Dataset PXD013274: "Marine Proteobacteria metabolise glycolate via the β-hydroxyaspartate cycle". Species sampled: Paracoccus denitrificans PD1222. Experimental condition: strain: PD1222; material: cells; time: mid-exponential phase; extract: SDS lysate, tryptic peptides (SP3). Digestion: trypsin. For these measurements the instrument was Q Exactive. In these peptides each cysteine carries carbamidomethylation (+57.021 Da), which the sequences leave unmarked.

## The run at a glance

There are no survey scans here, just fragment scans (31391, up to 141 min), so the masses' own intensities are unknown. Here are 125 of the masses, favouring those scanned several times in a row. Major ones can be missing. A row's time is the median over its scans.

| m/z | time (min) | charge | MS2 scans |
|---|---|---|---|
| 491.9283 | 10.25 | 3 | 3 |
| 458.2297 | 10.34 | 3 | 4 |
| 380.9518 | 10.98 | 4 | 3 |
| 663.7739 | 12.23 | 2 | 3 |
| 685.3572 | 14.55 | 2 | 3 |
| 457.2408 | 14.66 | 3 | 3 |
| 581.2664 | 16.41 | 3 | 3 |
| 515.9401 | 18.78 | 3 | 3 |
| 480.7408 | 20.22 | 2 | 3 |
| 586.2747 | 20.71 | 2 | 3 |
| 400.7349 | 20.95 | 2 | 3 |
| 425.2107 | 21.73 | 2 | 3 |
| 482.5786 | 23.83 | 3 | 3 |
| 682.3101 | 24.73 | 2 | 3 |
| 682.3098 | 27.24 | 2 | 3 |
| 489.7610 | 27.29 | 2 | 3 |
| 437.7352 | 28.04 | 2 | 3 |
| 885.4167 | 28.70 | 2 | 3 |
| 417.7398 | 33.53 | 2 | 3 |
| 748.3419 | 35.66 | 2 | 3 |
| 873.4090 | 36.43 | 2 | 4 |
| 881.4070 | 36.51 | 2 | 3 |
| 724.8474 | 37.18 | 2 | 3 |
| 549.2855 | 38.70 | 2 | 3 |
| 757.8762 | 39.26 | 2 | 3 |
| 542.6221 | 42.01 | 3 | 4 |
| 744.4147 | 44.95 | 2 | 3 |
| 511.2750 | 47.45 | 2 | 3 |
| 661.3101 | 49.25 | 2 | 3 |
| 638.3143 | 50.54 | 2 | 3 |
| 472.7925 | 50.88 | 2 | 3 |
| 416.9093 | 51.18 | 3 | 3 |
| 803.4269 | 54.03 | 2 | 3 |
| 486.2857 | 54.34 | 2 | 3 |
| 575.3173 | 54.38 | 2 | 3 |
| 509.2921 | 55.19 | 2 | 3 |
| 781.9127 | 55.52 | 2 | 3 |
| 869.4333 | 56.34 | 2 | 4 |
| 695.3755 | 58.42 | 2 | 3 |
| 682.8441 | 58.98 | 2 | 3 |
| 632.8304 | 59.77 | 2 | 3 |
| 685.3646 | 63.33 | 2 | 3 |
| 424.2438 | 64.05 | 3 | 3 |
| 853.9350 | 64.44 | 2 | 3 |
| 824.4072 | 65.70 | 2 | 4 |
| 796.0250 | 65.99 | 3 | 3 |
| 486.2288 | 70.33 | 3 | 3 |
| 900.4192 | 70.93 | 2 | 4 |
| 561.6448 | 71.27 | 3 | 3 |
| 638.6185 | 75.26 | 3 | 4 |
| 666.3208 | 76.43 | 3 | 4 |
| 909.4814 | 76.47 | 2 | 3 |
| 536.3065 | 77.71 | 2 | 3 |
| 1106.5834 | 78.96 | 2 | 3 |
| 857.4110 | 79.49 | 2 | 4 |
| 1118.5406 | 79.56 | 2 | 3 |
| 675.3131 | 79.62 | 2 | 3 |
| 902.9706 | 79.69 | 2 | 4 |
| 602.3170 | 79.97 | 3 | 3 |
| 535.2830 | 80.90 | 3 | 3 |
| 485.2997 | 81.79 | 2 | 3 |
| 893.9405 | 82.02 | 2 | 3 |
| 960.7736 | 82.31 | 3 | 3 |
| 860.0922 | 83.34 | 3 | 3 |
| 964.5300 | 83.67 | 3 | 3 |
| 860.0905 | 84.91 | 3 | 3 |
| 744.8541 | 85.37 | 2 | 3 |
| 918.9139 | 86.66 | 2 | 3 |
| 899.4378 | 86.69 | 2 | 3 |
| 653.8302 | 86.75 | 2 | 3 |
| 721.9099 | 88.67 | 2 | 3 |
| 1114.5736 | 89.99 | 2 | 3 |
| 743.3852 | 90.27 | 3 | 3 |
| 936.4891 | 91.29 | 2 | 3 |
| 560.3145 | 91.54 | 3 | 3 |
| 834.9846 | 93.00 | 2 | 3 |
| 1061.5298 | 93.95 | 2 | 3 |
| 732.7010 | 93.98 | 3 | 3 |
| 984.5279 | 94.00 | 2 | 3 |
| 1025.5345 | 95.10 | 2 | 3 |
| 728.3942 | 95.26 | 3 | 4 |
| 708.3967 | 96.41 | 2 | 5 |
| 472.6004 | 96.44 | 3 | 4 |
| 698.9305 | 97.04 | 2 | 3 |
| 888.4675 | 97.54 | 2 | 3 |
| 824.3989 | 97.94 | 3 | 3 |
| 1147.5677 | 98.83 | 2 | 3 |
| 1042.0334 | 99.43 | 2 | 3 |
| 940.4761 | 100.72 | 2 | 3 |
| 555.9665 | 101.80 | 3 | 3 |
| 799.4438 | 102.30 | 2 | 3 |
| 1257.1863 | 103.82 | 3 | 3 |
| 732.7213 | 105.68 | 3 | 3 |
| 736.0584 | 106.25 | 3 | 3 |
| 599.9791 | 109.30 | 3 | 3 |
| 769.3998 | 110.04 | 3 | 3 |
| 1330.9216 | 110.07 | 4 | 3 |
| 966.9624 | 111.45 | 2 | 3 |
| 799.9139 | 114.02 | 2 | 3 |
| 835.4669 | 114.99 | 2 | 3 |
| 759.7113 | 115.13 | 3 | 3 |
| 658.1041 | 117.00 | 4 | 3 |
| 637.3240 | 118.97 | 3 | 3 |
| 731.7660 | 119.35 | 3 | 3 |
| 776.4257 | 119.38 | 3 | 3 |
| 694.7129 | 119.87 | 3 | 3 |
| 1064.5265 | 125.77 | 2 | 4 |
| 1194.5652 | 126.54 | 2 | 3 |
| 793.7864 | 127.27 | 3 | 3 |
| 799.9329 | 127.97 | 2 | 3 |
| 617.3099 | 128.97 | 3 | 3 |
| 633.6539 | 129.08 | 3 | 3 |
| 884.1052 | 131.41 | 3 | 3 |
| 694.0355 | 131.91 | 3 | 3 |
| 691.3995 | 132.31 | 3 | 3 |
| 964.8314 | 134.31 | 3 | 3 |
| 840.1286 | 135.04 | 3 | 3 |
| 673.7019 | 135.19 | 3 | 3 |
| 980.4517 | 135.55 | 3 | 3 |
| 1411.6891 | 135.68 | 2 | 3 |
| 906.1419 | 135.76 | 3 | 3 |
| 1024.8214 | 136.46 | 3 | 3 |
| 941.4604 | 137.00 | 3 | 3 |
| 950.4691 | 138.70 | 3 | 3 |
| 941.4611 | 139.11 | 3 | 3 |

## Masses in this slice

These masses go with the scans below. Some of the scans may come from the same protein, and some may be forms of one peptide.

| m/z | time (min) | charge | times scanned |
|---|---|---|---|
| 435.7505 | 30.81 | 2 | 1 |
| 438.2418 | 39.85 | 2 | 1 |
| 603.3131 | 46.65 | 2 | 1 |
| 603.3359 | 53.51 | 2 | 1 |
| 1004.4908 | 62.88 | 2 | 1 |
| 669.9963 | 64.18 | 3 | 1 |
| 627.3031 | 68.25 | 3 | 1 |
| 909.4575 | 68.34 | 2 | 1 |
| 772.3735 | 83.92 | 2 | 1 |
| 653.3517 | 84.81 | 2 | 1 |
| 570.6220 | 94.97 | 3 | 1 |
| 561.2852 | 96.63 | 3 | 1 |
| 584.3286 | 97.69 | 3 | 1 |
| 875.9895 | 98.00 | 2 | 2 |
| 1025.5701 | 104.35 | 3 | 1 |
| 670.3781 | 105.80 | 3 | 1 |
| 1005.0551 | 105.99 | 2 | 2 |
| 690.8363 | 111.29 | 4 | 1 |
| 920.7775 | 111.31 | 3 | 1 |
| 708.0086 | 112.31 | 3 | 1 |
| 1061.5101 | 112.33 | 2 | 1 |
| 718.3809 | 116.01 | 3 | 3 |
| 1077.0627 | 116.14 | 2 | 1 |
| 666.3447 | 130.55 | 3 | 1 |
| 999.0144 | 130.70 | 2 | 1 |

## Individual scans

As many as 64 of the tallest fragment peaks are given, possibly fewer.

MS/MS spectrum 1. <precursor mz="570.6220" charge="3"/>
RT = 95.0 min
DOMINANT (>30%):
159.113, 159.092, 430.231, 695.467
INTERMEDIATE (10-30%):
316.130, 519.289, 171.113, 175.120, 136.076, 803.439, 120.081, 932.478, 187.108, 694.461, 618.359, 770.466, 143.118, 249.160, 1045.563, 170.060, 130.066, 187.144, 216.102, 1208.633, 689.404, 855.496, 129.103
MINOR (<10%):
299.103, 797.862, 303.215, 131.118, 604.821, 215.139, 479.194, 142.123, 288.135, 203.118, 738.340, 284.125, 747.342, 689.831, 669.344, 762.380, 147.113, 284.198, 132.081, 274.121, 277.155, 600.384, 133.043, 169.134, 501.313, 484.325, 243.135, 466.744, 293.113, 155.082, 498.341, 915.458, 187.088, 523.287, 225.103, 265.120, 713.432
Annotation: 175.120 (y1 +R); 303.215 (y2 +K); 519.289 (y4 +SE); 618.359 (y5 +V); 803.439 (y7 +NA); 932.478 (y8 +E); 466.744 (y8++); 1045.563 (y9 +L); 523.287 (y9++); 1208.633 (y10 +Y); 604.821 (y10++); 669.344 (y11++ +E); 762.380 (y12++ +W); 187.108 (b2 +SV); 915.458 (y8-NH3); 159.113 (a2); 143.118 (AV-CO internal); 171.113 (AV internal); 215.139 (LE-CO internal); 243.135 (LE internal); 249.160 (YL-CO internal); 265.120 (EY-CO internal); 277.155 (YL internal); 288.135 (WE-CO internal); 293.113 (EY internal); 316.130 (WE internal); 479.194 (WEY internal); 136.076 (imm. Y); 159.092 (imm. W)
Putative peptide: SVWEYLENAVSEKR
Probability correct: 99%

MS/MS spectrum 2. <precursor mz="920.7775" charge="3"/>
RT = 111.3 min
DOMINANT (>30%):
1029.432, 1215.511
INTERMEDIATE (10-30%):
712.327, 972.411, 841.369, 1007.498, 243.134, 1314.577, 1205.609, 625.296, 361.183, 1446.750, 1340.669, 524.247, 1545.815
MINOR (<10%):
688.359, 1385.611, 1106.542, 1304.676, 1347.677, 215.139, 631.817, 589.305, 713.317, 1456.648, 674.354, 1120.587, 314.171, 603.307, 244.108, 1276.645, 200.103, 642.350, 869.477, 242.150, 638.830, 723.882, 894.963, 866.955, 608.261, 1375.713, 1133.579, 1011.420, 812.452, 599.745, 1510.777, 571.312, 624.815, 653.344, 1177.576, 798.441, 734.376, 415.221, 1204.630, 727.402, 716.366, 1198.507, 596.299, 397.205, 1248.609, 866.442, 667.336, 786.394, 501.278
Annotation: 361.183 (y3 +GER); 524.247 (y4 +Y); 625.296 (y5 +T); 712.327 (y6 +S); 841.369 (y7 +E); 972.411 (y8 +M); 1029.432 (y9 +G); 1215.511 (y10 +W); 608.261 (y10++); 1314.577 (y11 +V); 1385.611 (y12 +A); 1456.648 (y13 +A); 243.134 (b2 +IE); 314.171 (b3 +A); 415.221 (b4 +T); 734.376 (b7 +YGV); 1106.542 (b10 +DKE); 1205.609 (b11 +V); 603.307 (b11++); 1304.676 (b12 +V); 1375.713 (b13 +A); 688.359 (b13++); 1446.750 (b14 +A); 723.882 (b14++); 1545.815 (b15 +V); 894.963 (b17++ +WG); 1011.420 (y9-H2O); 599.745 (y10-NH3++); 397.205 (b4-H2O); 716.366 (b7-H2O); 215.139 (a2); 242.150 (VAA internal); 244.108 (WG internal)
Putative peptide: IEATYGVDKEVVAAVWGMESTYGER
Probability correct: 99%
Further peaks fit a co-eluting peptide: AQMGIGYLPQEMSIFR [z=2] - 200.103 (b2); 653.344 (y5); 1007.498 (y8); 1120.587 (y9); 1340.669 (y11); 1510.777 (y13)

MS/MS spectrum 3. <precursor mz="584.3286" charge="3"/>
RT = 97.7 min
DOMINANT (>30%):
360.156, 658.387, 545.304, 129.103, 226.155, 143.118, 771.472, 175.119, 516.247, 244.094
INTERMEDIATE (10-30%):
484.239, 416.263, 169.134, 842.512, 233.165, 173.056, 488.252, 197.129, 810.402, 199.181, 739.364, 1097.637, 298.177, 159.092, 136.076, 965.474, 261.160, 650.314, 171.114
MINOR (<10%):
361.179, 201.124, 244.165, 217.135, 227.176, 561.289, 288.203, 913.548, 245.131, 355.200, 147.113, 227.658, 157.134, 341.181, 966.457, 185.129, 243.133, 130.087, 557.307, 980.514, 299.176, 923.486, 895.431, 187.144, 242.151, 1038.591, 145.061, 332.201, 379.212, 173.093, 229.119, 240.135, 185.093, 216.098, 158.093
Annotation: 175.119 (y1 +R); 288.203 (y2 +L); 416.263 (y3 +Q); 545.304 (y4 +E); 658.387 (y5 +L); 771.472 (y6 +L); 842.512 (y7 +A); 913.548 (y8 +A); 1097.637 (y10 +PS); 171.114 (b2 +GL); 980.514 (b11); 158.093 (y1-NH3); 143.118 (a2); 298.177 (PVT internal); 355.200 (PVTG internal); 484.239 (PVTGE internal)
Putative peptide: GLPVTGEPSAALLEQLR
Probability correct: 99%

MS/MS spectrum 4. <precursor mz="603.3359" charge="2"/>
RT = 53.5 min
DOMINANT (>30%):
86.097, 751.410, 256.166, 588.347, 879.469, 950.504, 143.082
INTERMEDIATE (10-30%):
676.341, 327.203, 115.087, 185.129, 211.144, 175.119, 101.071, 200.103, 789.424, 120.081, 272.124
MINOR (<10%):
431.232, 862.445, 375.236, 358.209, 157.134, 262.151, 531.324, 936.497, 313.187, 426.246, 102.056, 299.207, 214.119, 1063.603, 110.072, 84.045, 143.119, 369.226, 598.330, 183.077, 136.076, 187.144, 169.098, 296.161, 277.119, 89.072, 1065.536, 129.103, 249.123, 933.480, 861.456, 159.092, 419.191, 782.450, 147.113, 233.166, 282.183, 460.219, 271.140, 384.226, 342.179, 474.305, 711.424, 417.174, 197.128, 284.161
Annotation: 175.119 (y1 +R); 262.151 (y2 +S); 375.236 (y3 +L); 474.305 (y4 +V); 531.324 (y5 +G); 588.347 (y6 +G); 751.410 (y7 +Y); 879.469 (y8 +Q); 950.504 (y9 +A); 143.082 (b2 +AA); 256.166 (b3 +L); 327.203 (b4 +A); 358.209 (y3-NH3); 861.456 (y8-H2O); 862.445 (y8-NH3); 431.232 (y8-H2O++); 933.480 (y9-NH3); 115.087 (a2); 299.207 (a4); 157.134 (AL-CO internal); 185.129 (AL internal); 200.103 (AQ internal); 214.119 (GGV internal); 313.187 (LAQ internal); 384.226 (ALAQ internal); 84.045 (imm. Q-NH3); 86.097 (imm. L/I); 101.071 (imm. Q); 136.076 (imm. Y)
Putative peptide: AALAQYGGVLSR
Probability correct: 99%
Further peaks fit a co-eluting peptide: AAEFISYGPPR [z=2] - 272.124 (b3); 369.226 (y3); 419.191 (b4); 426.246 (y4); 676.341 (y6); 789.424 (y7); 936.497 (y8); 1065.536 (y9)

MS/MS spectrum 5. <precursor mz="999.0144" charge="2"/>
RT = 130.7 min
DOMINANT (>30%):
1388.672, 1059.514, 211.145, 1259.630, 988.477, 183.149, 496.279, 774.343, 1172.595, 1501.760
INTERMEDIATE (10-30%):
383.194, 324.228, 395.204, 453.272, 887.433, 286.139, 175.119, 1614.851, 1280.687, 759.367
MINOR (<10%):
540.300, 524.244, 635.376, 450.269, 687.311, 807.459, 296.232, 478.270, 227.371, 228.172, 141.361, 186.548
Annotation: 175.119 (y1 +R); 395.204 (y3 +GY); 524.244 (y4 +E); 687.311 (y5 +Y); 774.343 (y6 +S); 887.433 (y7 +L); 988.477 (y8 +T); 1059.514 (y9 +A); 1172.595 (y10 +L); 1259.630 (y11 +S); 1388.672 (y12 +E); 1501.760 (y13 +I); 1614.851 (y14 +L); 286.139 (b3 +GDL); 383.194 (b4 +P); 496.279 (b5 +L); 478.270 (b5-H2O); 183.149 (LP-CO internal); 211.145 (LP internal); 324.228 (LPL internal); 453.272 (PLIE internal)
Putative peptide: GDLPLIESLATLSYEGYR
Probability correct: 99%

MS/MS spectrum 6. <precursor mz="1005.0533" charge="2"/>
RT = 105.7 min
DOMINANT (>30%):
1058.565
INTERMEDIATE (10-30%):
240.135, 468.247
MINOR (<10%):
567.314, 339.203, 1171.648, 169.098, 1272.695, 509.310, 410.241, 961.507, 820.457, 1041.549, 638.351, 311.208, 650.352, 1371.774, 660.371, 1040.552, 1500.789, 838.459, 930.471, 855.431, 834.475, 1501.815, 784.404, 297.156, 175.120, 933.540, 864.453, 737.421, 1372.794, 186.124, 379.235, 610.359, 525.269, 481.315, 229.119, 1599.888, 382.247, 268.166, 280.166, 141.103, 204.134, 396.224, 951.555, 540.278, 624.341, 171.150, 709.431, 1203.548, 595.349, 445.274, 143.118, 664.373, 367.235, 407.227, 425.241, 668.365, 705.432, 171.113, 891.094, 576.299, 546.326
Annotation: 204.134 (y2 +GK); 445.274 (y5 +GLA); 546.326 (y6 +T); 660.371 (y7 +N); 864.453 (y9 +GF); 961.507 (y10 +P); 1058.565 (y11 +P); 1171.648 (y12 +L); 1272.695 (y13 +T); 1371.774 (y14 +V); 1599.888 (y16 +VE); 171.113 (b2 +GL); 268.166 (b3 +P); 339.203 (b4 +A); 410.241 (b5 +A); 509.310 (b6 +V); 638.351 (b7 +E); 737.421 (b8 +V); 951.555 (b10 +TL); 186.124 (y2-H2O); 1040.552 (y11-H2O); 1041.549 (y11-NH3); 820.457 (b9-H2O); 933.540 (b10-H2O); 143.118 (a2); 311.208 (a4); 382.247 (a5); 481.315 (a6); 610.359 (a7); 141.103 (PA-CO internal); 169.098 (PA internal); 229.119 (VE internal); 240.135 (PAA internal); 468.247 (PAAVE internal); 567.314 (PAAVEV internal)
Putative peptide: GLPAAVEVTLPPGFNTGLAGK
Probability correct: 99%

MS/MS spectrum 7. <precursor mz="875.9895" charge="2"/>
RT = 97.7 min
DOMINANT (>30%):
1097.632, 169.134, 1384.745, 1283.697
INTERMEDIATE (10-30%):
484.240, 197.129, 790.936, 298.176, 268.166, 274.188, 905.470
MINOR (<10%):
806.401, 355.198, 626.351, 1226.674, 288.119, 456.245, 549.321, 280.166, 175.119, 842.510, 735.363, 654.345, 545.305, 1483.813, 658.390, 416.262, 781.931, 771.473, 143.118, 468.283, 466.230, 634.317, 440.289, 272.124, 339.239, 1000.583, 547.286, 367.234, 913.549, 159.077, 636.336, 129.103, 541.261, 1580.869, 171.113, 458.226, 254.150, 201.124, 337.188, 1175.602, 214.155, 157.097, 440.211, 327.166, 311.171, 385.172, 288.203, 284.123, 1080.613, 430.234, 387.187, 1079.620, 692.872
Same neutral mass as scan 3, in a different charge state and at about the same time. Shared peaks include that scan's y2, y3, y4, y5, y6, y7, y8 and y10.
Annotation: 175.119 (y1 +R); 288.203 (y2 +L); 416.262 (y3 +Q); 545.305 (y4 +E); 658.390 (y5 +L); 771.473 (y6 +L); 842.510 (y7 +A); 913.549 (y8 +A); 1000.583 (y9 +S); 1097.632 (y10 +P); 549.321 (y10++); 1226.674 (y11 +E); 1283.697 (y12 +G); 1384.745 (y13 +T); 692.872 (y13++); 1483.813 (y14 +V); 1580.869 (y15 +P); 790.936 (y15++); 171.113 (b2 +GL); 268.166 (b3 +P); 367.234 (b4 +V); 468.283 (b5 +T); 654.345 (b7 +GE); 1079.620 (y10-H2O); 1080.613 (y10-NH3); 781.931 (y15-H2O++); 636.336 (b7-H2O); 143.118 (a2); 339.239 (a4); 440.289 (a5); 626.351 (a7); 159.077 (TG internal); 169.134 (PV-CO internal); 197.129 (PV internal); 201.124 (VT internal); 280.166 (PVT-H2O internal); 284.123 (GEP internal); 288.119 (TGE internal); 298.176 (PVT internal); 327.166 (PSAA internal); 355.198 (PVTG internal); 385.172 (TGEP internal); 387.187 (VTGE internal); 484.240 (PVTGE internal)
Putative peptide: GLPVTGEPSAALLEQLR
Probability correct: 99%

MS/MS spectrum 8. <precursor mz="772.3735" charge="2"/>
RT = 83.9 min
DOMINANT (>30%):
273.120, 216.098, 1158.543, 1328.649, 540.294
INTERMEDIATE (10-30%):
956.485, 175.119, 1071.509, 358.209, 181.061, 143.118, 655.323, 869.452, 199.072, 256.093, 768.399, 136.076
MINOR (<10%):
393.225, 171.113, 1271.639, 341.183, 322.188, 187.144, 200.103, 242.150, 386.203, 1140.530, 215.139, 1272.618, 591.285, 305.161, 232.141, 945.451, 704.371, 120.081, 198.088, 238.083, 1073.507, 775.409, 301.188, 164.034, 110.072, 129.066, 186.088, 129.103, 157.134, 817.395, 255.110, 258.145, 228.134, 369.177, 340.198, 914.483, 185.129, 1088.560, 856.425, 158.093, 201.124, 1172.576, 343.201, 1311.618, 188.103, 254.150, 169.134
Annotation: 175.119 (y1 +R); 322.188 (y2 +F); 393.225 (y3 +A); 540.294 (y4 +F); 655.323 (y5 +D); 768.399 (y6 +L); 869.452 (y7 +T); 956.485 (y8 +S); 1071.509 (y9 +D); 1158.543 (y10 +S); 1271.639 (y11 +I); 1328.649 (y12 +G); 216.098 (b2 +SQ); 273.120 (b3 +G); 386.203 (b4 +I); 158.093 (y1-NH3); 305.161 (y2-NH3); 1140.530 (y10-H2O); 1311.618 (y12-NH3); 198.088 (b2-H2O); 199.072 (b2-NH3); 255.110 (b3-H2O); 256.093 (b3-NH3); 369.177 (b4-NH3); 188.103 (a2); 358.209 (a4); 186.088 (QG internal); 187.144 (TL-CO internal); 201.124 (IS internal); 215.139 (TL internal); 258.145 (GIS internal); 120.081 (imm. F)
Putative peptide: SQGISDSTLDFAFR
Probability correct: 99%
Further peaks fit a co-eluting peptide: GLATPVASLTGAGQSDLAISASGNR [z=3] - 171.113 (b2); 242.150 (b3); 343.201 (b4); 591.285 (y6); 704.371 (y7); 775.409 (y8)

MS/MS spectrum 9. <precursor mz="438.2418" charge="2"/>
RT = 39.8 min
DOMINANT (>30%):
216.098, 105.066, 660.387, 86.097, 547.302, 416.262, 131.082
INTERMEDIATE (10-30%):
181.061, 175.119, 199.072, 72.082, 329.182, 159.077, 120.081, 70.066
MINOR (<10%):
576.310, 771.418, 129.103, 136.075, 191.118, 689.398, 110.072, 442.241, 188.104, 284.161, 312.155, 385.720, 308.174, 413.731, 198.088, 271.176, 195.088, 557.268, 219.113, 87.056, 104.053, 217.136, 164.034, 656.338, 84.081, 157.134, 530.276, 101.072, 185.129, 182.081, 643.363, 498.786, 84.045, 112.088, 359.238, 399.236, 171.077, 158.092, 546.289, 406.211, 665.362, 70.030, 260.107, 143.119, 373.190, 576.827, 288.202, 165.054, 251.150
Annotation: 175.119 (y1 +R); 288.202 (y2 +L); 359.238 (y3 +A); 416.262 (y4 +G); 547.302 (y5 +M); 660.387 (y6 +L); 216.098 (b2 +SQ); 329.182 (b3 +L); 158.092 (y1-NH3); 271.176 (y2-NH3); 399.236 (y4-NH3); 530.276 (y5-NH3); 643.363 (y6-NH3); 771.418 (y7-NH3); 198.088 (b2-H2O); 199.072 (b2-NH3); 312.155 (b3-NH3); 188.104 (a2); 157.134 (AL-CO internal); 185.129 (AL internal); 260.107 (MGA internal); 373.190 (QLM internal); 84.045 (imm. Q-NH3); 86.097 (imm. L/I); 101.072 (imm. Q); 104.053 (imm. M); 112.088 (imm. R-NH3)
Putative peptide: SQLMGALR
Probability correct: 99%

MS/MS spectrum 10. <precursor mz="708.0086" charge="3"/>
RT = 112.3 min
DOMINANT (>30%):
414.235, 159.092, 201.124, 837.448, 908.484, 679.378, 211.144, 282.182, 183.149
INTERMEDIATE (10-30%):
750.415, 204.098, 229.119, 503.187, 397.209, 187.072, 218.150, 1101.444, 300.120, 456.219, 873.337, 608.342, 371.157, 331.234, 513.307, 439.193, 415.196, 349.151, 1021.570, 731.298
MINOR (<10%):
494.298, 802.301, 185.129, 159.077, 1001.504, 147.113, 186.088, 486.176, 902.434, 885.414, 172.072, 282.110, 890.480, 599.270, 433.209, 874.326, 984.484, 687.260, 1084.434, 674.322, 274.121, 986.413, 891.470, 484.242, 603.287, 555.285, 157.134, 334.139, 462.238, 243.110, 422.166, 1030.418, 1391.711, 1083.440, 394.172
Annotation: 147.113 (y1 +K); 218.150 (y2 +A); 331.234 (y3 +L); 494.298 (y4 +Y); 608.342 (y5 +N); 679.378 (y6 +A); 750.415 (y7 +A); 837.448 (y8 +S); 908.484 (y9 +A); 1021.570 (y10 +L); 1391.711 (y14); 229.119 (b2 +DI); 415.196 (b3 +W); 731.298 (b6 +SND); 1030.418 (b9 +PSD); 1101.444 (b10 +A); 890.480 (y9-H2O); 1083.440 (b10-H2O); 201.124 (a2); 157.134 (AL-CO internal); 159.077 (AS internal); 185.129 (AL internal); 186.088 (AN internal); 187.072 (DA internal); 274.121 (WS internal); 282.110 (DPS-H2O internal); 300.120 (DPS internal); 349.151 (ANY internal); 371.157 (PSDA internal); 462.238 (ANYL internal); 484.242 (PSDAL internal); 503.187 (WSND internal); 159.092 (imm. W); 1084.434 (b10-H2O 13C)
Putative peptide: DIWSNDPSDALASAANYLAK
Probability correct: 99%

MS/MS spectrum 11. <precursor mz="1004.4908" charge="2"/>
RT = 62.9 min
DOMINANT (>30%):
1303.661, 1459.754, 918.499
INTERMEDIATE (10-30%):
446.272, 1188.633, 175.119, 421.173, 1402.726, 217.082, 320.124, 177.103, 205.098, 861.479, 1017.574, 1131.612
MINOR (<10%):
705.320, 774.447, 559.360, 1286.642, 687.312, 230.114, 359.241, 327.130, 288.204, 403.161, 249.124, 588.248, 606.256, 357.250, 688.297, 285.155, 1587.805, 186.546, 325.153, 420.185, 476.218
Annotation: 175.119 (y1 +R); 288.204 (y2 +I); 359.241 (y3 +A); 446.272 (y4 +S); 559.360 (y5 +I); 774.447 (y7 +NT); 861.479 (y8 +S); 918.499 (y9 +G); 1017.574 (y10 +V); 1131.612 (y11 +N); 1188.633 (y12 +G); 1303.661 (y13 +D); 1402.726 (y14 +V); 1459.754 (y15 +G); 1587.805 (y16 +Q); 205.098 (b2 +GF); 320.124 (b3 +D); 421.173 (b4 +T); 606.256 (b6 +QG); 705.320 (b7 +V); 1286.642 (y13-NH3); 403.161 (b4-H2O); 687.312 (b7-H2O); 688.297 (b7-NH3); 177.103 (a2); 217.082 (DT internal); 230.114 (TQ internal); 285.155 (QGV internal)
Putative peptide: GFDTQGVDGNVGSNTISAIR
Probability correct: 99%

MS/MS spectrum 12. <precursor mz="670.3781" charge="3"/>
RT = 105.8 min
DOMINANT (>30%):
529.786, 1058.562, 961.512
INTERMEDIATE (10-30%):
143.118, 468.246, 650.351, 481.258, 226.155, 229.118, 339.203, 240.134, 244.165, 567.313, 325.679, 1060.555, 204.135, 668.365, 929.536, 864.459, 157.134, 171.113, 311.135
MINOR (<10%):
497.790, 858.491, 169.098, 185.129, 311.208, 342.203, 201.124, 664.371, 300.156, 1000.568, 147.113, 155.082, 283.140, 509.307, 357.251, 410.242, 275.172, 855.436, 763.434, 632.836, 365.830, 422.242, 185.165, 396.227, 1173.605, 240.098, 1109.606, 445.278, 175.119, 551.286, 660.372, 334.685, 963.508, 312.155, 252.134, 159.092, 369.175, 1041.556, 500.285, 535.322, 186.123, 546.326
Same neutral mass as scan 6, at another charge and at about the same time. The peaks in common include that scan's b6, y2, y5, y6, y7, y9, y10 and y11.
Annotation: 147.113 (y1 +K); 204.135 (y2 +G); 275.172 (y3 +A); 445.278 (y5 +GL); 546.326 (y6 +T); 660.372 (y7 +N); 864.459 (y9 +GF); 961.512 (y10 +P); 481.258 (y10++); 1058.562 (y11 +P); 529.786 (y11++); 171.113 (b2 +GL); 339.203 (b4 +PA); 410.242 (b5 +A); 509.307 (b6 +V); 186.123 (y2-H2O); 143.118 (a2); 311.208 (a4); 664.371 (p-H2O+++); 155.082 (PG internal); 157.134 (LA-CO internal); 169.098 (PA internal); 185.129 (LA internal); 201.124 (VT internal); 229.118 (VE internal); 240.134 (PAA internal); 252.134 (PPG internal); 300.156 (AVE internal); 468.246 (PAAVE internal); 567.313 (PAAVEV internal)
Putative peptide: GLPAAVEVTLPPGFNTGLAGK
Probability correct: 90%

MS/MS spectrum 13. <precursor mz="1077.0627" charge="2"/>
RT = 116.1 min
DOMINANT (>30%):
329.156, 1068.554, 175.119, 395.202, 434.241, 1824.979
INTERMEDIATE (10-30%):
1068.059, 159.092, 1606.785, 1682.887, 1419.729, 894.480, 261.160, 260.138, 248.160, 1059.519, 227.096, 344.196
Relative to scan 5, the neutral mass is about 156.10 Da heavier. Shared peaks include scan 5's y1, y3 and y9.
Annotation: 175.119 (y1 +R); 395.202 (y3 +GY); 1059.519 (y9); 1824.979 (y16); 329.156 (b3 +RGD); 1068.059 (p-H2O++); 1068.554 (p-NH3++)
Putative peptide: RGDLPLIESLATLSYEGYR
Probability correct: 60%

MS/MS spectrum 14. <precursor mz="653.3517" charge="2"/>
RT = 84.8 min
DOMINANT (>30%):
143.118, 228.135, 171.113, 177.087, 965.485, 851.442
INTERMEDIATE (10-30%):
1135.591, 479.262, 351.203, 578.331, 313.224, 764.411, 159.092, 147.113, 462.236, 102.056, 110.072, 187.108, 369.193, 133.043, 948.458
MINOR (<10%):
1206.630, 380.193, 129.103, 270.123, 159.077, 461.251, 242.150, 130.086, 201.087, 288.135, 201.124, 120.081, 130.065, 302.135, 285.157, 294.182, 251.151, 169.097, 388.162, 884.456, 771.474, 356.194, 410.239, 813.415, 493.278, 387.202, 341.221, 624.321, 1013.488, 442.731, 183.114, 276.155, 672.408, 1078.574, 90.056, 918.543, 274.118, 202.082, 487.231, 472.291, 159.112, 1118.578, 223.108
Annotation: 147.113 (y1 +K); 294.182 (y2 +F); 351.203 (y3 +G); 479.262 (y4 +Q); 578.331 (y5 +V); 764.411 (y6 +W); 851.442 (y7 +S); 965.485 (y8 +N); 1078.574 (y9 +L); 1135.591 (y10 +G); 1206.630 (y11 +A); 171.113 (b2 +VA); 228.135 (b3 +G); 341.221 (b4 +L); 129.103 (y1-H2O); 130.086 (y1-NH3); 461.251 (y4-H2O); 462.236 (y4-NH3); 948.458 (y8-NH3); 143.118 (a2); 313.224 (a4); 202.082 (NS internal); 242.150 (AGL internal); 274.118 (SW internal); 285.157 (GLN internal); 356.194 (AGLN internal); 388.162 (NSW internal); 487.231 (NSWV internal); 120.081 (imm. F); 159.092 (imm. W)
Putative peptide: VAGLNSWVQGFK
Probability correct: 99%
Further peaks fit a co-eluting peptide: LHEIMCPADDSHLAVEYDDHFVLSPSIR [z=5] - 251.151 (b2); 380.193 (b3); 472.291 (y4); 493.278 (b4); 624.321 (b5); 672.408 (y6); 771.474 (y7); 918.543 (y8)

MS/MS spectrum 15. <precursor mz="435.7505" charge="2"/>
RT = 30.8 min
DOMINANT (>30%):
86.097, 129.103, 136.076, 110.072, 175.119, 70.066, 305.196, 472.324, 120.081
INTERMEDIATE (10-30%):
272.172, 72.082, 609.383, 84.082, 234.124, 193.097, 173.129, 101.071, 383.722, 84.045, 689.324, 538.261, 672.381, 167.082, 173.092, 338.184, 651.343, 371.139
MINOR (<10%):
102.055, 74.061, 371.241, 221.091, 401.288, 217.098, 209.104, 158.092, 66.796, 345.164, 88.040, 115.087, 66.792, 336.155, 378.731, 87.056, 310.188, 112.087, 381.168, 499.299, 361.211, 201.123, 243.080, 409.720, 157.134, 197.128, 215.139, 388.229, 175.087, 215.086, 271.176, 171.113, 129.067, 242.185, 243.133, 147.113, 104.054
Annotation: 175.119 (y1 +R); 401.288 (y3 +IL); 472.324 (y4 +A); 609.383 (y5 +H); 305.196 (y5++); 378.731 (y6++ +F); 158.092 (y1-NH3); 271.176 (y2-NH3); 381.168 (b3-H2O); 87.056 (a1); 234.124 (a2); 86.097 (imm. L/I); 110.072 (imm. H); 112.087 (imm. R-NH3); 120.081 (imm. F)
Putative peptide: NFHAILR
Probability correct: 98%

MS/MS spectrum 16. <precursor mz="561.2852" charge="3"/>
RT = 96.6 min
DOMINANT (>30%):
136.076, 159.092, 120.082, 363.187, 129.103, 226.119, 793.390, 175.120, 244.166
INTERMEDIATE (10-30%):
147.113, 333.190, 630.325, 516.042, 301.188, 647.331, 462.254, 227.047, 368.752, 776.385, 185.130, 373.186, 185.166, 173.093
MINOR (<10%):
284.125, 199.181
Annotation: 147.113 (y1 +K); 363.187 (y3 +SE); 462.254 (y4 +V); 647.331 (y6 +NA); 776.385 (y7 +E); 630.325 (b5); 793.390 (b6 +Y); 129.103 (y1-H2O); 173.093 (y3-H2O++); 373.186 (SVW internal); 136.076 (imm. Y); 159.092 (imm. W)
Putative peptide: KSVWEYLENAVSEK
Probability correct: 99%

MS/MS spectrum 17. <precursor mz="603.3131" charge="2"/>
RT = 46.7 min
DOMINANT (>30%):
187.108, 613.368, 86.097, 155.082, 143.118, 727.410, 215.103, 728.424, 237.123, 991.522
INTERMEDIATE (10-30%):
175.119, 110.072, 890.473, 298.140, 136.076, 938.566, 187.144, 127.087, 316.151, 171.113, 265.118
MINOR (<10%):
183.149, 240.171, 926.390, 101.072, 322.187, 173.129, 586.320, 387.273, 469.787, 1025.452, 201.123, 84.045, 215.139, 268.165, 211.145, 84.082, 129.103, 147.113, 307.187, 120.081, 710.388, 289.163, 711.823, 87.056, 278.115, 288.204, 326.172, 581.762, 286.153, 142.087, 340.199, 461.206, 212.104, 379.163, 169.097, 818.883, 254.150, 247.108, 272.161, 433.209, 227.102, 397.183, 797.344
Annotation: 175.119 (y1 +R); 288.204 (y2 +I); 387.273 (y3 +V); 613.368 (y5 +PE); 307.187 (y5++); 727.410 (y6 +N); 890.473 (y7 +Y); 991.522 (y8 +T); 215.103 (b2 +DV); 316.151 (b3 +T); 710.388 (y6-NH3); 298.140 (b3-H2O); 461.206 (b4-H2O); 187.108 (a2); 173.129 (VT-CO internal); 201.123 (VT internal); 212.104 (NP internal); 227.102 (PE internal); 237.123 (TY-CO internal); 247.108 (TY-H2O internal); 265.118 (TY internal); 278.115 (YN internal); 326.172 (PEV internal); 379.163 (TYN internal); 84.045 (imm. E-H2O); 86.097 (imm. L/I); 87.056 (imm. N); 136.076 (imm. Y)
Putative peptide: DVTYNPEVIR
Probability correct: 99%

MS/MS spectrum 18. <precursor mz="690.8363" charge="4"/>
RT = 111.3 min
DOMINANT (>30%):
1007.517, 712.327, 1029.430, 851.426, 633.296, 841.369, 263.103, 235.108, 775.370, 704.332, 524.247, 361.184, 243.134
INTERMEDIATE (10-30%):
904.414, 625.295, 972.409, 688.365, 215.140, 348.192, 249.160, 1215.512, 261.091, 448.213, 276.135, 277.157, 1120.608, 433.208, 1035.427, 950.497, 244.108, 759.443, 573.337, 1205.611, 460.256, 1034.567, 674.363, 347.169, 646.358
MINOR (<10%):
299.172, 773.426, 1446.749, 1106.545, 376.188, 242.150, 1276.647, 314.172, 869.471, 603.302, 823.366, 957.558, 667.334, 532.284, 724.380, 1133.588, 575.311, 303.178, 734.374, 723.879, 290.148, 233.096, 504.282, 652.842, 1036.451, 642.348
The same neutral mass as scan 2, in a different charge state and at about the same time. Shared peaks include scan 2's y3, y4, y5, y6, y7, y8, y9 and y10.
Annotation: 361.184 (y3 +GER); 524.247 (y4 +Y); 625.295 (y5 +T); 712.327 (y6 +S); 841.369 (y7 +E); 972.409 (y8 +M); 1029.430 (y9 +G); 1215.512 (y10 +W); 243.134 (b2 +IE); 314.172 (b3 +A); 734.374 (b7); 1106.545 (b10 +DKE); 1205.611 (b11 +V); 603.302 (b11++); 652.842 (b12++ +V); 688.365 (b13++ +A); 1446.749 (b14 +A); 723.879 (b14++); 823.366 (y7-H2O); 215.140 (a2); 242.150 (VAA internal); 724.380 (b14++ 13C)
Putative peptide: IEATYGVDKEVVAAVWGMESTYGER
Probability correct: 99%
Further peaks fit a co-eluting peptide: LYAVQALFQMEAAGQSADR [z=3] - 277.157 (b2); 290.148 (y2); 348.192 (b3); 448.213 (y4); 633.296 (y6); 646.358 (b6); 704.332 (y7); 759.443 (b7); 775.370 (y8); 904.414 (y9); 1034.567 (b9)

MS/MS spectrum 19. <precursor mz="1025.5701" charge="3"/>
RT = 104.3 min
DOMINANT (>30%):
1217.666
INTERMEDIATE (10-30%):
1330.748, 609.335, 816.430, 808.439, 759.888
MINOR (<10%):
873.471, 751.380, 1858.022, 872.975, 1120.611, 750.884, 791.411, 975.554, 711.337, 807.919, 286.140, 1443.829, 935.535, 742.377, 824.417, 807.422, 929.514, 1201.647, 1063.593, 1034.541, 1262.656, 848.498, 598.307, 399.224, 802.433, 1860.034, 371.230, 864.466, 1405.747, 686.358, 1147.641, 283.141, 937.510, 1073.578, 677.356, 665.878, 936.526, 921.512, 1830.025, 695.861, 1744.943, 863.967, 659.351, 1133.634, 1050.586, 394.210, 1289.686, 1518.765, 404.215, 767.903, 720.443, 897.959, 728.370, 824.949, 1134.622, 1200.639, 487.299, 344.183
Annotation: 720.443 (y6); 848.498 (y8 +GA); 935.535 (y9 +S); 1063.593 (y11 +GA); 1120.611 (y12 +G); 1217.666 (y13 +P); 609.335 (y13++); 1330.748 (y14 +I); 665.878 (y14++); 1443.829 (y15 +I); 598.307 (b5); 808.439 (b7 +PL); 1073.578 (b10 +PPA); 1201.647 (b12 +GA); 1518.765 (b15 +STE); 759.888 (b15++); 816.430 (b16++ +L); 1744.943 (b17 +I); 872.975 (b17++); 1858.022 (b18 +I); 929.514 (b18++); 1200.639 (y13-NH3); 677.356 (b6-H2O); 791.411 (b7-NH3); 686.358 (b14-H2O++); 750.884 (b15-H2O++); 751.380 (b15-NH3++); 807.422 (b16-H2O++); 807.919 (b16-NH3++); 863.967 (b17-H2O++); 864.466 (b17-NH3++); 1830.025 (a18); 283.141 (PGGA internal); 344.183 (TEL internal); 394.210 (PPAGA internal); 873.471 (b17++ 13C)
Putative peptide: QANQRPLPPAGASTELIIPGGASGAAFLITR
Probability correct: 90%

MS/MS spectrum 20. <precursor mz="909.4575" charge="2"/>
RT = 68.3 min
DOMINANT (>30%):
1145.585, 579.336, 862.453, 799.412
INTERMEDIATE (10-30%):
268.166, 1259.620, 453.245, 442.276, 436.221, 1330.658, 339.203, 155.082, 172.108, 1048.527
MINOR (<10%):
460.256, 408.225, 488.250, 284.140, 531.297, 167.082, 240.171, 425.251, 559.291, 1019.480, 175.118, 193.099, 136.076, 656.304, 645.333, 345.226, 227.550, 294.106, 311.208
Annotation: 175.118 (y1 +R); 345.226 (y3 +GL); 442.276 (y4 +P); 579.336 (y5 +H); 862.453 (y8 +PAD); 1048.527 (y9 +W); 1145.585 (y10 +P); 1259.620 (y11 +N); 1330.658 (y12 +A); 799.412 (y15++ +PGL); 488.250 (b5); 559.291 (b6 +A); 425.251 (y4-NH3); 656.304 (b7-NH3); 193.099 (a2); 460.256 (a5); 155.082 (PG internal); 268.166 (PGL internal); 284.140 (PW internal); 339.203 (PGLA internal); 453.245 (PGLAN internal); 136.076 (imm. Y)
Putative peptide: GYPGLANPWPADHPGLR
Probability correct: 99%

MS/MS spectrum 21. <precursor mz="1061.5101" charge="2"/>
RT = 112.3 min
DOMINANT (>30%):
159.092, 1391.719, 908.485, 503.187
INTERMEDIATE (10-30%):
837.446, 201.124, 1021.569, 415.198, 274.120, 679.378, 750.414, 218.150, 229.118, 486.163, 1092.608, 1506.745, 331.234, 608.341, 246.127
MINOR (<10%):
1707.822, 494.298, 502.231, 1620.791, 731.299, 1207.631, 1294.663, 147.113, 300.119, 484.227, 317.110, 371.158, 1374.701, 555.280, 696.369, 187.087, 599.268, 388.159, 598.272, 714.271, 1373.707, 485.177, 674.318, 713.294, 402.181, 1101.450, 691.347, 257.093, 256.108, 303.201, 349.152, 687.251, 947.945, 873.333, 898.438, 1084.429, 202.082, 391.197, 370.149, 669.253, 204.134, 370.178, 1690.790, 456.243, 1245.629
Same neutral mass as scan 10, in a different charge state and at about the same time. The peaks in common include scan 10's y4, y5, y6, y7, y8, y9, y10 and y14.
Annotation: 147.113 (y1 +K); 218.150 (y2 +A); 331.234 (y3 +L); 494.298 (y4 +Y); 608.341 (y5 +N); 679.378 (y6 +A); 750.414 (y7 +A); 837.446 (y8 +S); 908.485 (y9 +A); 1021.569 (y10 +L); 1092.608 (y11 +A); 1207.631 (y12 +D); 1294.663 (y13 +S); 1391.719 (y14 +P); 696.369 (y14++); 1506.745 (y15 +D); 1620.791 (y16 +N); 1707.822 (y17 +S); 229.118 (b2 +DI); 415.198 (b3 +W); 502.231 (b4 +S); 731.299 (b6 +ND); 1101.450 (b10); 1373.707 (y14-H2O); 1374.701 (y14-NH3); 1690.790 (y17-NH3); 713.294 (b6-H2O); 714.271 (b6-NH3); 1084.429 (b10-NH3); 201.124 (a2); 202.082 (SN internal); 256.108 (WS-H2O internal); 274.120 (WS internal); 300.119 (DPS internal); 317.110 (SND internal); 349.152 (ANY internal); 370.149 (WSN-H2O internal); 371.158 (PSDA internal); 388.159 (WSN internal); 391.197 (NYL internal); 503.187 (WSND internal); 555.280 (PSDALA internal); 159.092 (imm. W)
Putative peptide: DIWSNDPSDALASAANYLAK
Probability correct: 99%

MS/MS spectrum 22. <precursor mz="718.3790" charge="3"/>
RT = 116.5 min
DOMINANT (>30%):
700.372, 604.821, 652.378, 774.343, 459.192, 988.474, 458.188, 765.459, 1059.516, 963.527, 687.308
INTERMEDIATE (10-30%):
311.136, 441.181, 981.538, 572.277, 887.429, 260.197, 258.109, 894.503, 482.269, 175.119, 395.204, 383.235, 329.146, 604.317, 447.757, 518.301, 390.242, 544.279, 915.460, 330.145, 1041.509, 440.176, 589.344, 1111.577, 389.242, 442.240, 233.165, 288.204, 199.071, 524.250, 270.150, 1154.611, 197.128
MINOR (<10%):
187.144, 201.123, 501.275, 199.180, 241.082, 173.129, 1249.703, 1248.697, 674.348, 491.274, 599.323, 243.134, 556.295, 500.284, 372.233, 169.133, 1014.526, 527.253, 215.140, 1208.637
Against scan 5, this peptide measures about 156.10 Da heavier. Shared peaks include that scan's y1, y3, y4, y5, y6, y7, y8 and y9. Moved by the same mass: scan 5's b3 to 442.240 (b4 here), b5 to 652.378 (b6 here).
Annotation: 175.119 (y1 +R); 395.204 (y3 +GY); 524.250 (y4 +E); 687.308 (y5 +Y); 774.343 (y6 +S); 887.429 (y7 +L); 988.474 (y8 +T); 1059.516 (y9 +A); 442.240 (b4); 270.150 (b5++ +P); 652.378 (b6 +L); 765.459 (b7 +I); 383.235 (b7++); 894.503 (b8 +E); 447.757 (b8++); 981.538 (b9 +S); 491.274 (b9++); 1041.509 (y9-H2O); 963.527 (b9-H2O); 482.269 (b9-H2O++); 1248.697 (b12-H2O); 173.129 (SL-CO internal); 187.144 (TL-CO internal); 197.128 (TL-H2O internal); 201.123 (SL internal); 215.140 (TL internal); 243.134 (IE internal); 1249.703 (b12-H2O 13C)
Putative peptide: RGDLPLIESLATLSYEGYR
Probability correct: 99%

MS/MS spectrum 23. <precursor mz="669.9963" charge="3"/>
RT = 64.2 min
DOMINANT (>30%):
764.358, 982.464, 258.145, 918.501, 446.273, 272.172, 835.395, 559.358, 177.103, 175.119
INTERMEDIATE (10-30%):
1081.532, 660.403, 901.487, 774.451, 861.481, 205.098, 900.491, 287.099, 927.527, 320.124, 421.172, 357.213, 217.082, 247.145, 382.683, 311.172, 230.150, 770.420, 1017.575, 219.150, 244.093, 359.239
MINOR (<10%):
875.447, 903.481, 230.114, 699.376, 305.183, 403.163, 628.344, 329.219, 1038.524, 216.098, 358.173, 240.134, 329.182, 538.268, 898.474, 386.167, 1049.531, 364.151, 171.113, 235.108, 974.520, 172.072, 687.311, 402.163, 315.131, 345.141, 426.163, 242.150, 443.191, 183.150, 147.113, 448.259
Same neutral mass as scan 11, at another charge. The peaks in common include scan 11's y1, y3, y4, y5, y7, y8, y9 and y10.
Annotation: 175.119 (y1 +R); 359.239 (y3 +AI); 446.273 (y4 +S); 559.358 (y5 +I); 660.403 (y6 +T); 774.451 (y7 +N); 861.481 (y8 +S); 918.501 (y9 +G); 1017.575 (y10 +V); 205.098 (b2 +GF); 320.124 (b3 +D); 421.172 (b4 +T); 900.491 (y9-H2O); 403.163 (b4-H2O); 687.311 (b7-H2O); 177.103 (a2); 287.099 (DGN internal); 311.172 (NTI-H2O internal); 329.182 (NTI internal); 345.141 (DTQ internal); 358.173 (NVGS internal); 364.151 (FDT internal); 386.167 (VDGN internal); 402.163 (DTQG internal); 901.487 (y9-H2O 13C)
Putative peptide: GFDTQGVDGNVGSNTISAIR
Probability correct: 99%
Further peaks fit a co-eluting peptide: SGIVFAPEYAER [z=2] - 258.145 (b3); 357.213 (b4); 764.358 (y6); 835.395 (y7); 982.464 (y8); 1081.532 (y9)

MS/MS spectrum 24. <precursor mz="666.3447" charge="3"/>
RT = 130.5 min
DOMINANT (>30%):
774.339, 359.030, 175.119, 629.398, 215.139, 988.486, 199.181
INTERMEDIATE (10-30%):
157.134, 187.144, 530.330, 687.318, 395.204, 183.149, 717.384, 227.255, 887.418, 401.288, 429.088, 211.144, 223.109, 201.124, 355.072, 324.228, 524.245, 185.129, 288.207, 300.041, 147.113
Same neutral mass as scan 5, in a different charge state and at about the same time. The peaks in common include that scan's y1, y3, y4, y5, y6, y7 and y8.
Annotation: 175.119 (y1 +R); 395.204 (y3 +GY); 524.245 (y4 +E); 687.318 (y5 +Y); 774.339 (y6 +S); 887.418 (y7 +L); 988.486 (y8 +T); 324.228 (LPL internal)
Putative peptide: GDLPLIESLATLSYEGYR
Probability correct: 90%

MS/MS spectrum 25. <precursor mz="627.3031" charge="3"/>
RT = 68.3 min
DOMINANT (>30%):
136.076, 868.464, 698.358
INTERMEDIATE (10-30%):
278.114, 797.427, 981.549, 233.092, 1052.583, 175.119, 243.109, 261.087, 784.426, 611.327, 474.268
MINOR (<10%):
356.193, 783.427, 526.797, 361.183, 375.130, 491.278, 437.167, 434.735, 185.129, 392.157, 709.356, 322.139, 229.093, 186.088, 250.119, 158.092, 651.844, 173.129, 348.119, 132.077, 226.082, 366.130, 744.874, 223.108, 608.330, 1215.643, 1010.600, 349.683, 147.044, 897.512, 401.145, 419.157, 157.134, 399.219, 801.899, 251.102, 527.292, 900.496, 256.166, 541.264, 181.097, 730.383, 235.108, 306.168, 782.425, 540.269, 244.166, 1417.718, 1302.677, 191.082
Annotation: 175.119 (y1 +R); 361.183 (y3 +AD); 181.097 (y3++); 474.268 (y4 +L); 611.327 (y5 +H); 306.168 (y5++); 698.358 (y6 +S); 349.683 (y6++); 797.427 (y7 +V); 399.219 (y7++); 868.464 (y8 +A); 434.735 (y8++); 981.549 (y9 +L); 491.278 (y9++); 1052.583 (y10 +A); 526.797 (y10++); 1215.643 (y11 +Y); 608.330 (y11++); 1302.677 (y12 +S); 651.844 (y12++); 1417.718 (y13 +D); 709.356 (y13++); 744.874 (y14++ +A); 801.899 (y15++ +N); 278.114 (b2 +YN); 392.157 (b3 +N); 158.092 (y1-NH3); 261.087 (b2-NH3); 375.130 (b3-NH3); 250.119 (a2); 157.134 (AL-CO internal); 185.129 (AL internal); 186.088 (NA internal); 223.108 (SY-CO internal); 229.093 (NN internal); 233.092 (SY-H2O internal); 235.108 (YA internal); 251.102 (SY internal); 256.166 (ALA internal); 322.139 (SYA internal); 348.119 (DSY-H2O internal); 366.130 (DSY internal); 437.167 (ADSY internal); 136.076 (imm. Y)
Putative peptide: YNNADSYALAVSHLADR
Probability correct: 99%

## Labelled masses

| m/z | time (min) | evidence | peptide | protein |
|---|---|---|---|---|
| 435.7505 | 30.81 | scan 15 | NFHAILR | Lytic murein transglycosylase (A1B2K6) |
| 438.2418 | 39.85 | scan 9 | SQLMGALR | Lytic murein transglycosylase (A1B2K6) |
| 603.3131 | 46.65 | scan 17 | DVTYNPEVIR | Lytic murein transglycosylase (A1B2K6) |
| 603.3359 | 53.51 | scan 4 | AALAQYGGVLSR | Lytic murein transglycosylase (A1B2K6) |
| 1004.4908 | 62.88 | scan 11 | GFDTQGVDGNVGSNTISAIR | Lytic murein transglycosylase (A1B2K6) |
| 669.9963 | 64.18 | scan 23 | GFDTQGVDGNVGSNTISAIR | Lytic murein transglycosylase (A1B2K6) |
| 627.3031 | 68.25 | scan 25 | YNNADSYALAVSHLADR | Lytic murein transglycosylase (A1B2K6) |
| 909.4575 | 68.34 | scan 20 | GYPGLANPWPADHPGLR | Lytic murein transglycosylase (A1B2K6) |
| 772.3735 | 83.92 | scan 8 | SQGISDSTLDFAFR | Lytic murein transglycosylase (A1B2K6) |
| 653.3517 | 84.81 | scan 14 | VAGLNSWVQGFK | Lytic murein transglycosylase (A1B2K6) |
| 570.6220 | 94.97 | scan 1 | SVWEYLENAVSEKR | Lytic murein transglycosylase (A1B2K6) |
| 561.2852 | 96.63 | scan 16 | KSVWEYLENAVSEK | Lytic murein transglycosylase (A1B2K6) |
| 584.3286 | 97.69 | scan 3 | GLPVTGEPSAALLEQLR | Lytic murein transglycosylase (A1B2K6) |
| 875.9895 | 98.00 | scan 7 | GLPVTGEPSAALLEQLR | Lytic murein transglycosylase (A1B2K6) |
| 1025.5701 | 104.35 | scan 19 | QANQRPLPPAGASTELIIPGGASGAAFLITR | Lytic murein transglycosylase (A1B2K6) |
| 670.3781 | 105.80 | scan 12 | GLPAAVEVTLPPGFNTGLAGK | Lytic murein transglycosylase (A1B2K6) |
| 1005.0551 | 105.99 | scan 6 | GLPAAVEVTLPPGFNTGLAGK | Lytic murein transglycosylase (A1B2K6) |
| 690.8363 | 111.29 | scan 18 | IEATYGVDKEVVAAVWGMESTYGER | Lytic murein transglycosylase (A1B2K6) |
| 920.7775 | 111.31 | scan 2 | IEATYGVDKEVVAAVWGMESTYGER | Lytic murein transglycosylase (A1B2K6) |
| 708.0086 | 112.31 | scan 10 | DIWSNDPSDALASAANYLAK | Lytic murein transglycosylase (A1B2K6) |
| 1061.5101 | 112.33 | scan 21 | DIWSNDPSDALASAANYLAK | Lytic murein transglycosylase (A1B2K6) |
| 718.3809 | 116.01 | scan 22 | RGDLPLIESLATLSYEGYR | Lytic murein transglycosylase (A1B2K6) |
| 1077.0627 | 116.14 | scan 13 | RGDLPLIESLATLSYEGYR (uncertain) | Lytic murein transglycosylase (A1B2K6), if the peptide is right |
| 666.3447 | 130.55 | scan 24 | GDLPLIESLATLSYEGYR | Lytic murein transglycosylase (A1B2K6) |
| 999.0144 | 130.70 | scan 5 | GDLPLIESLATLSYEGYR | Lytic murein transglycosylase (A1B2K6) |

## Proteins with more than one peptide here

- Scans 1, 2, 3, 4, 5, 6, 7, 8, 9, 10, 11, 12, 14, 15, 16, 17, 18, 19, 20, 21, 22, 23, 24 and 25: 18 peptides of Lytic murein transglycosylase (Pden_1653, A1B2K6). These scans cover residues 50-61, 66-89, 99-113, 119-174, 180-187, 231-250, 256-276, 292-346, 349-365, 380-399 and 406-422 of its 424 residues. Scan 13 may belong here too.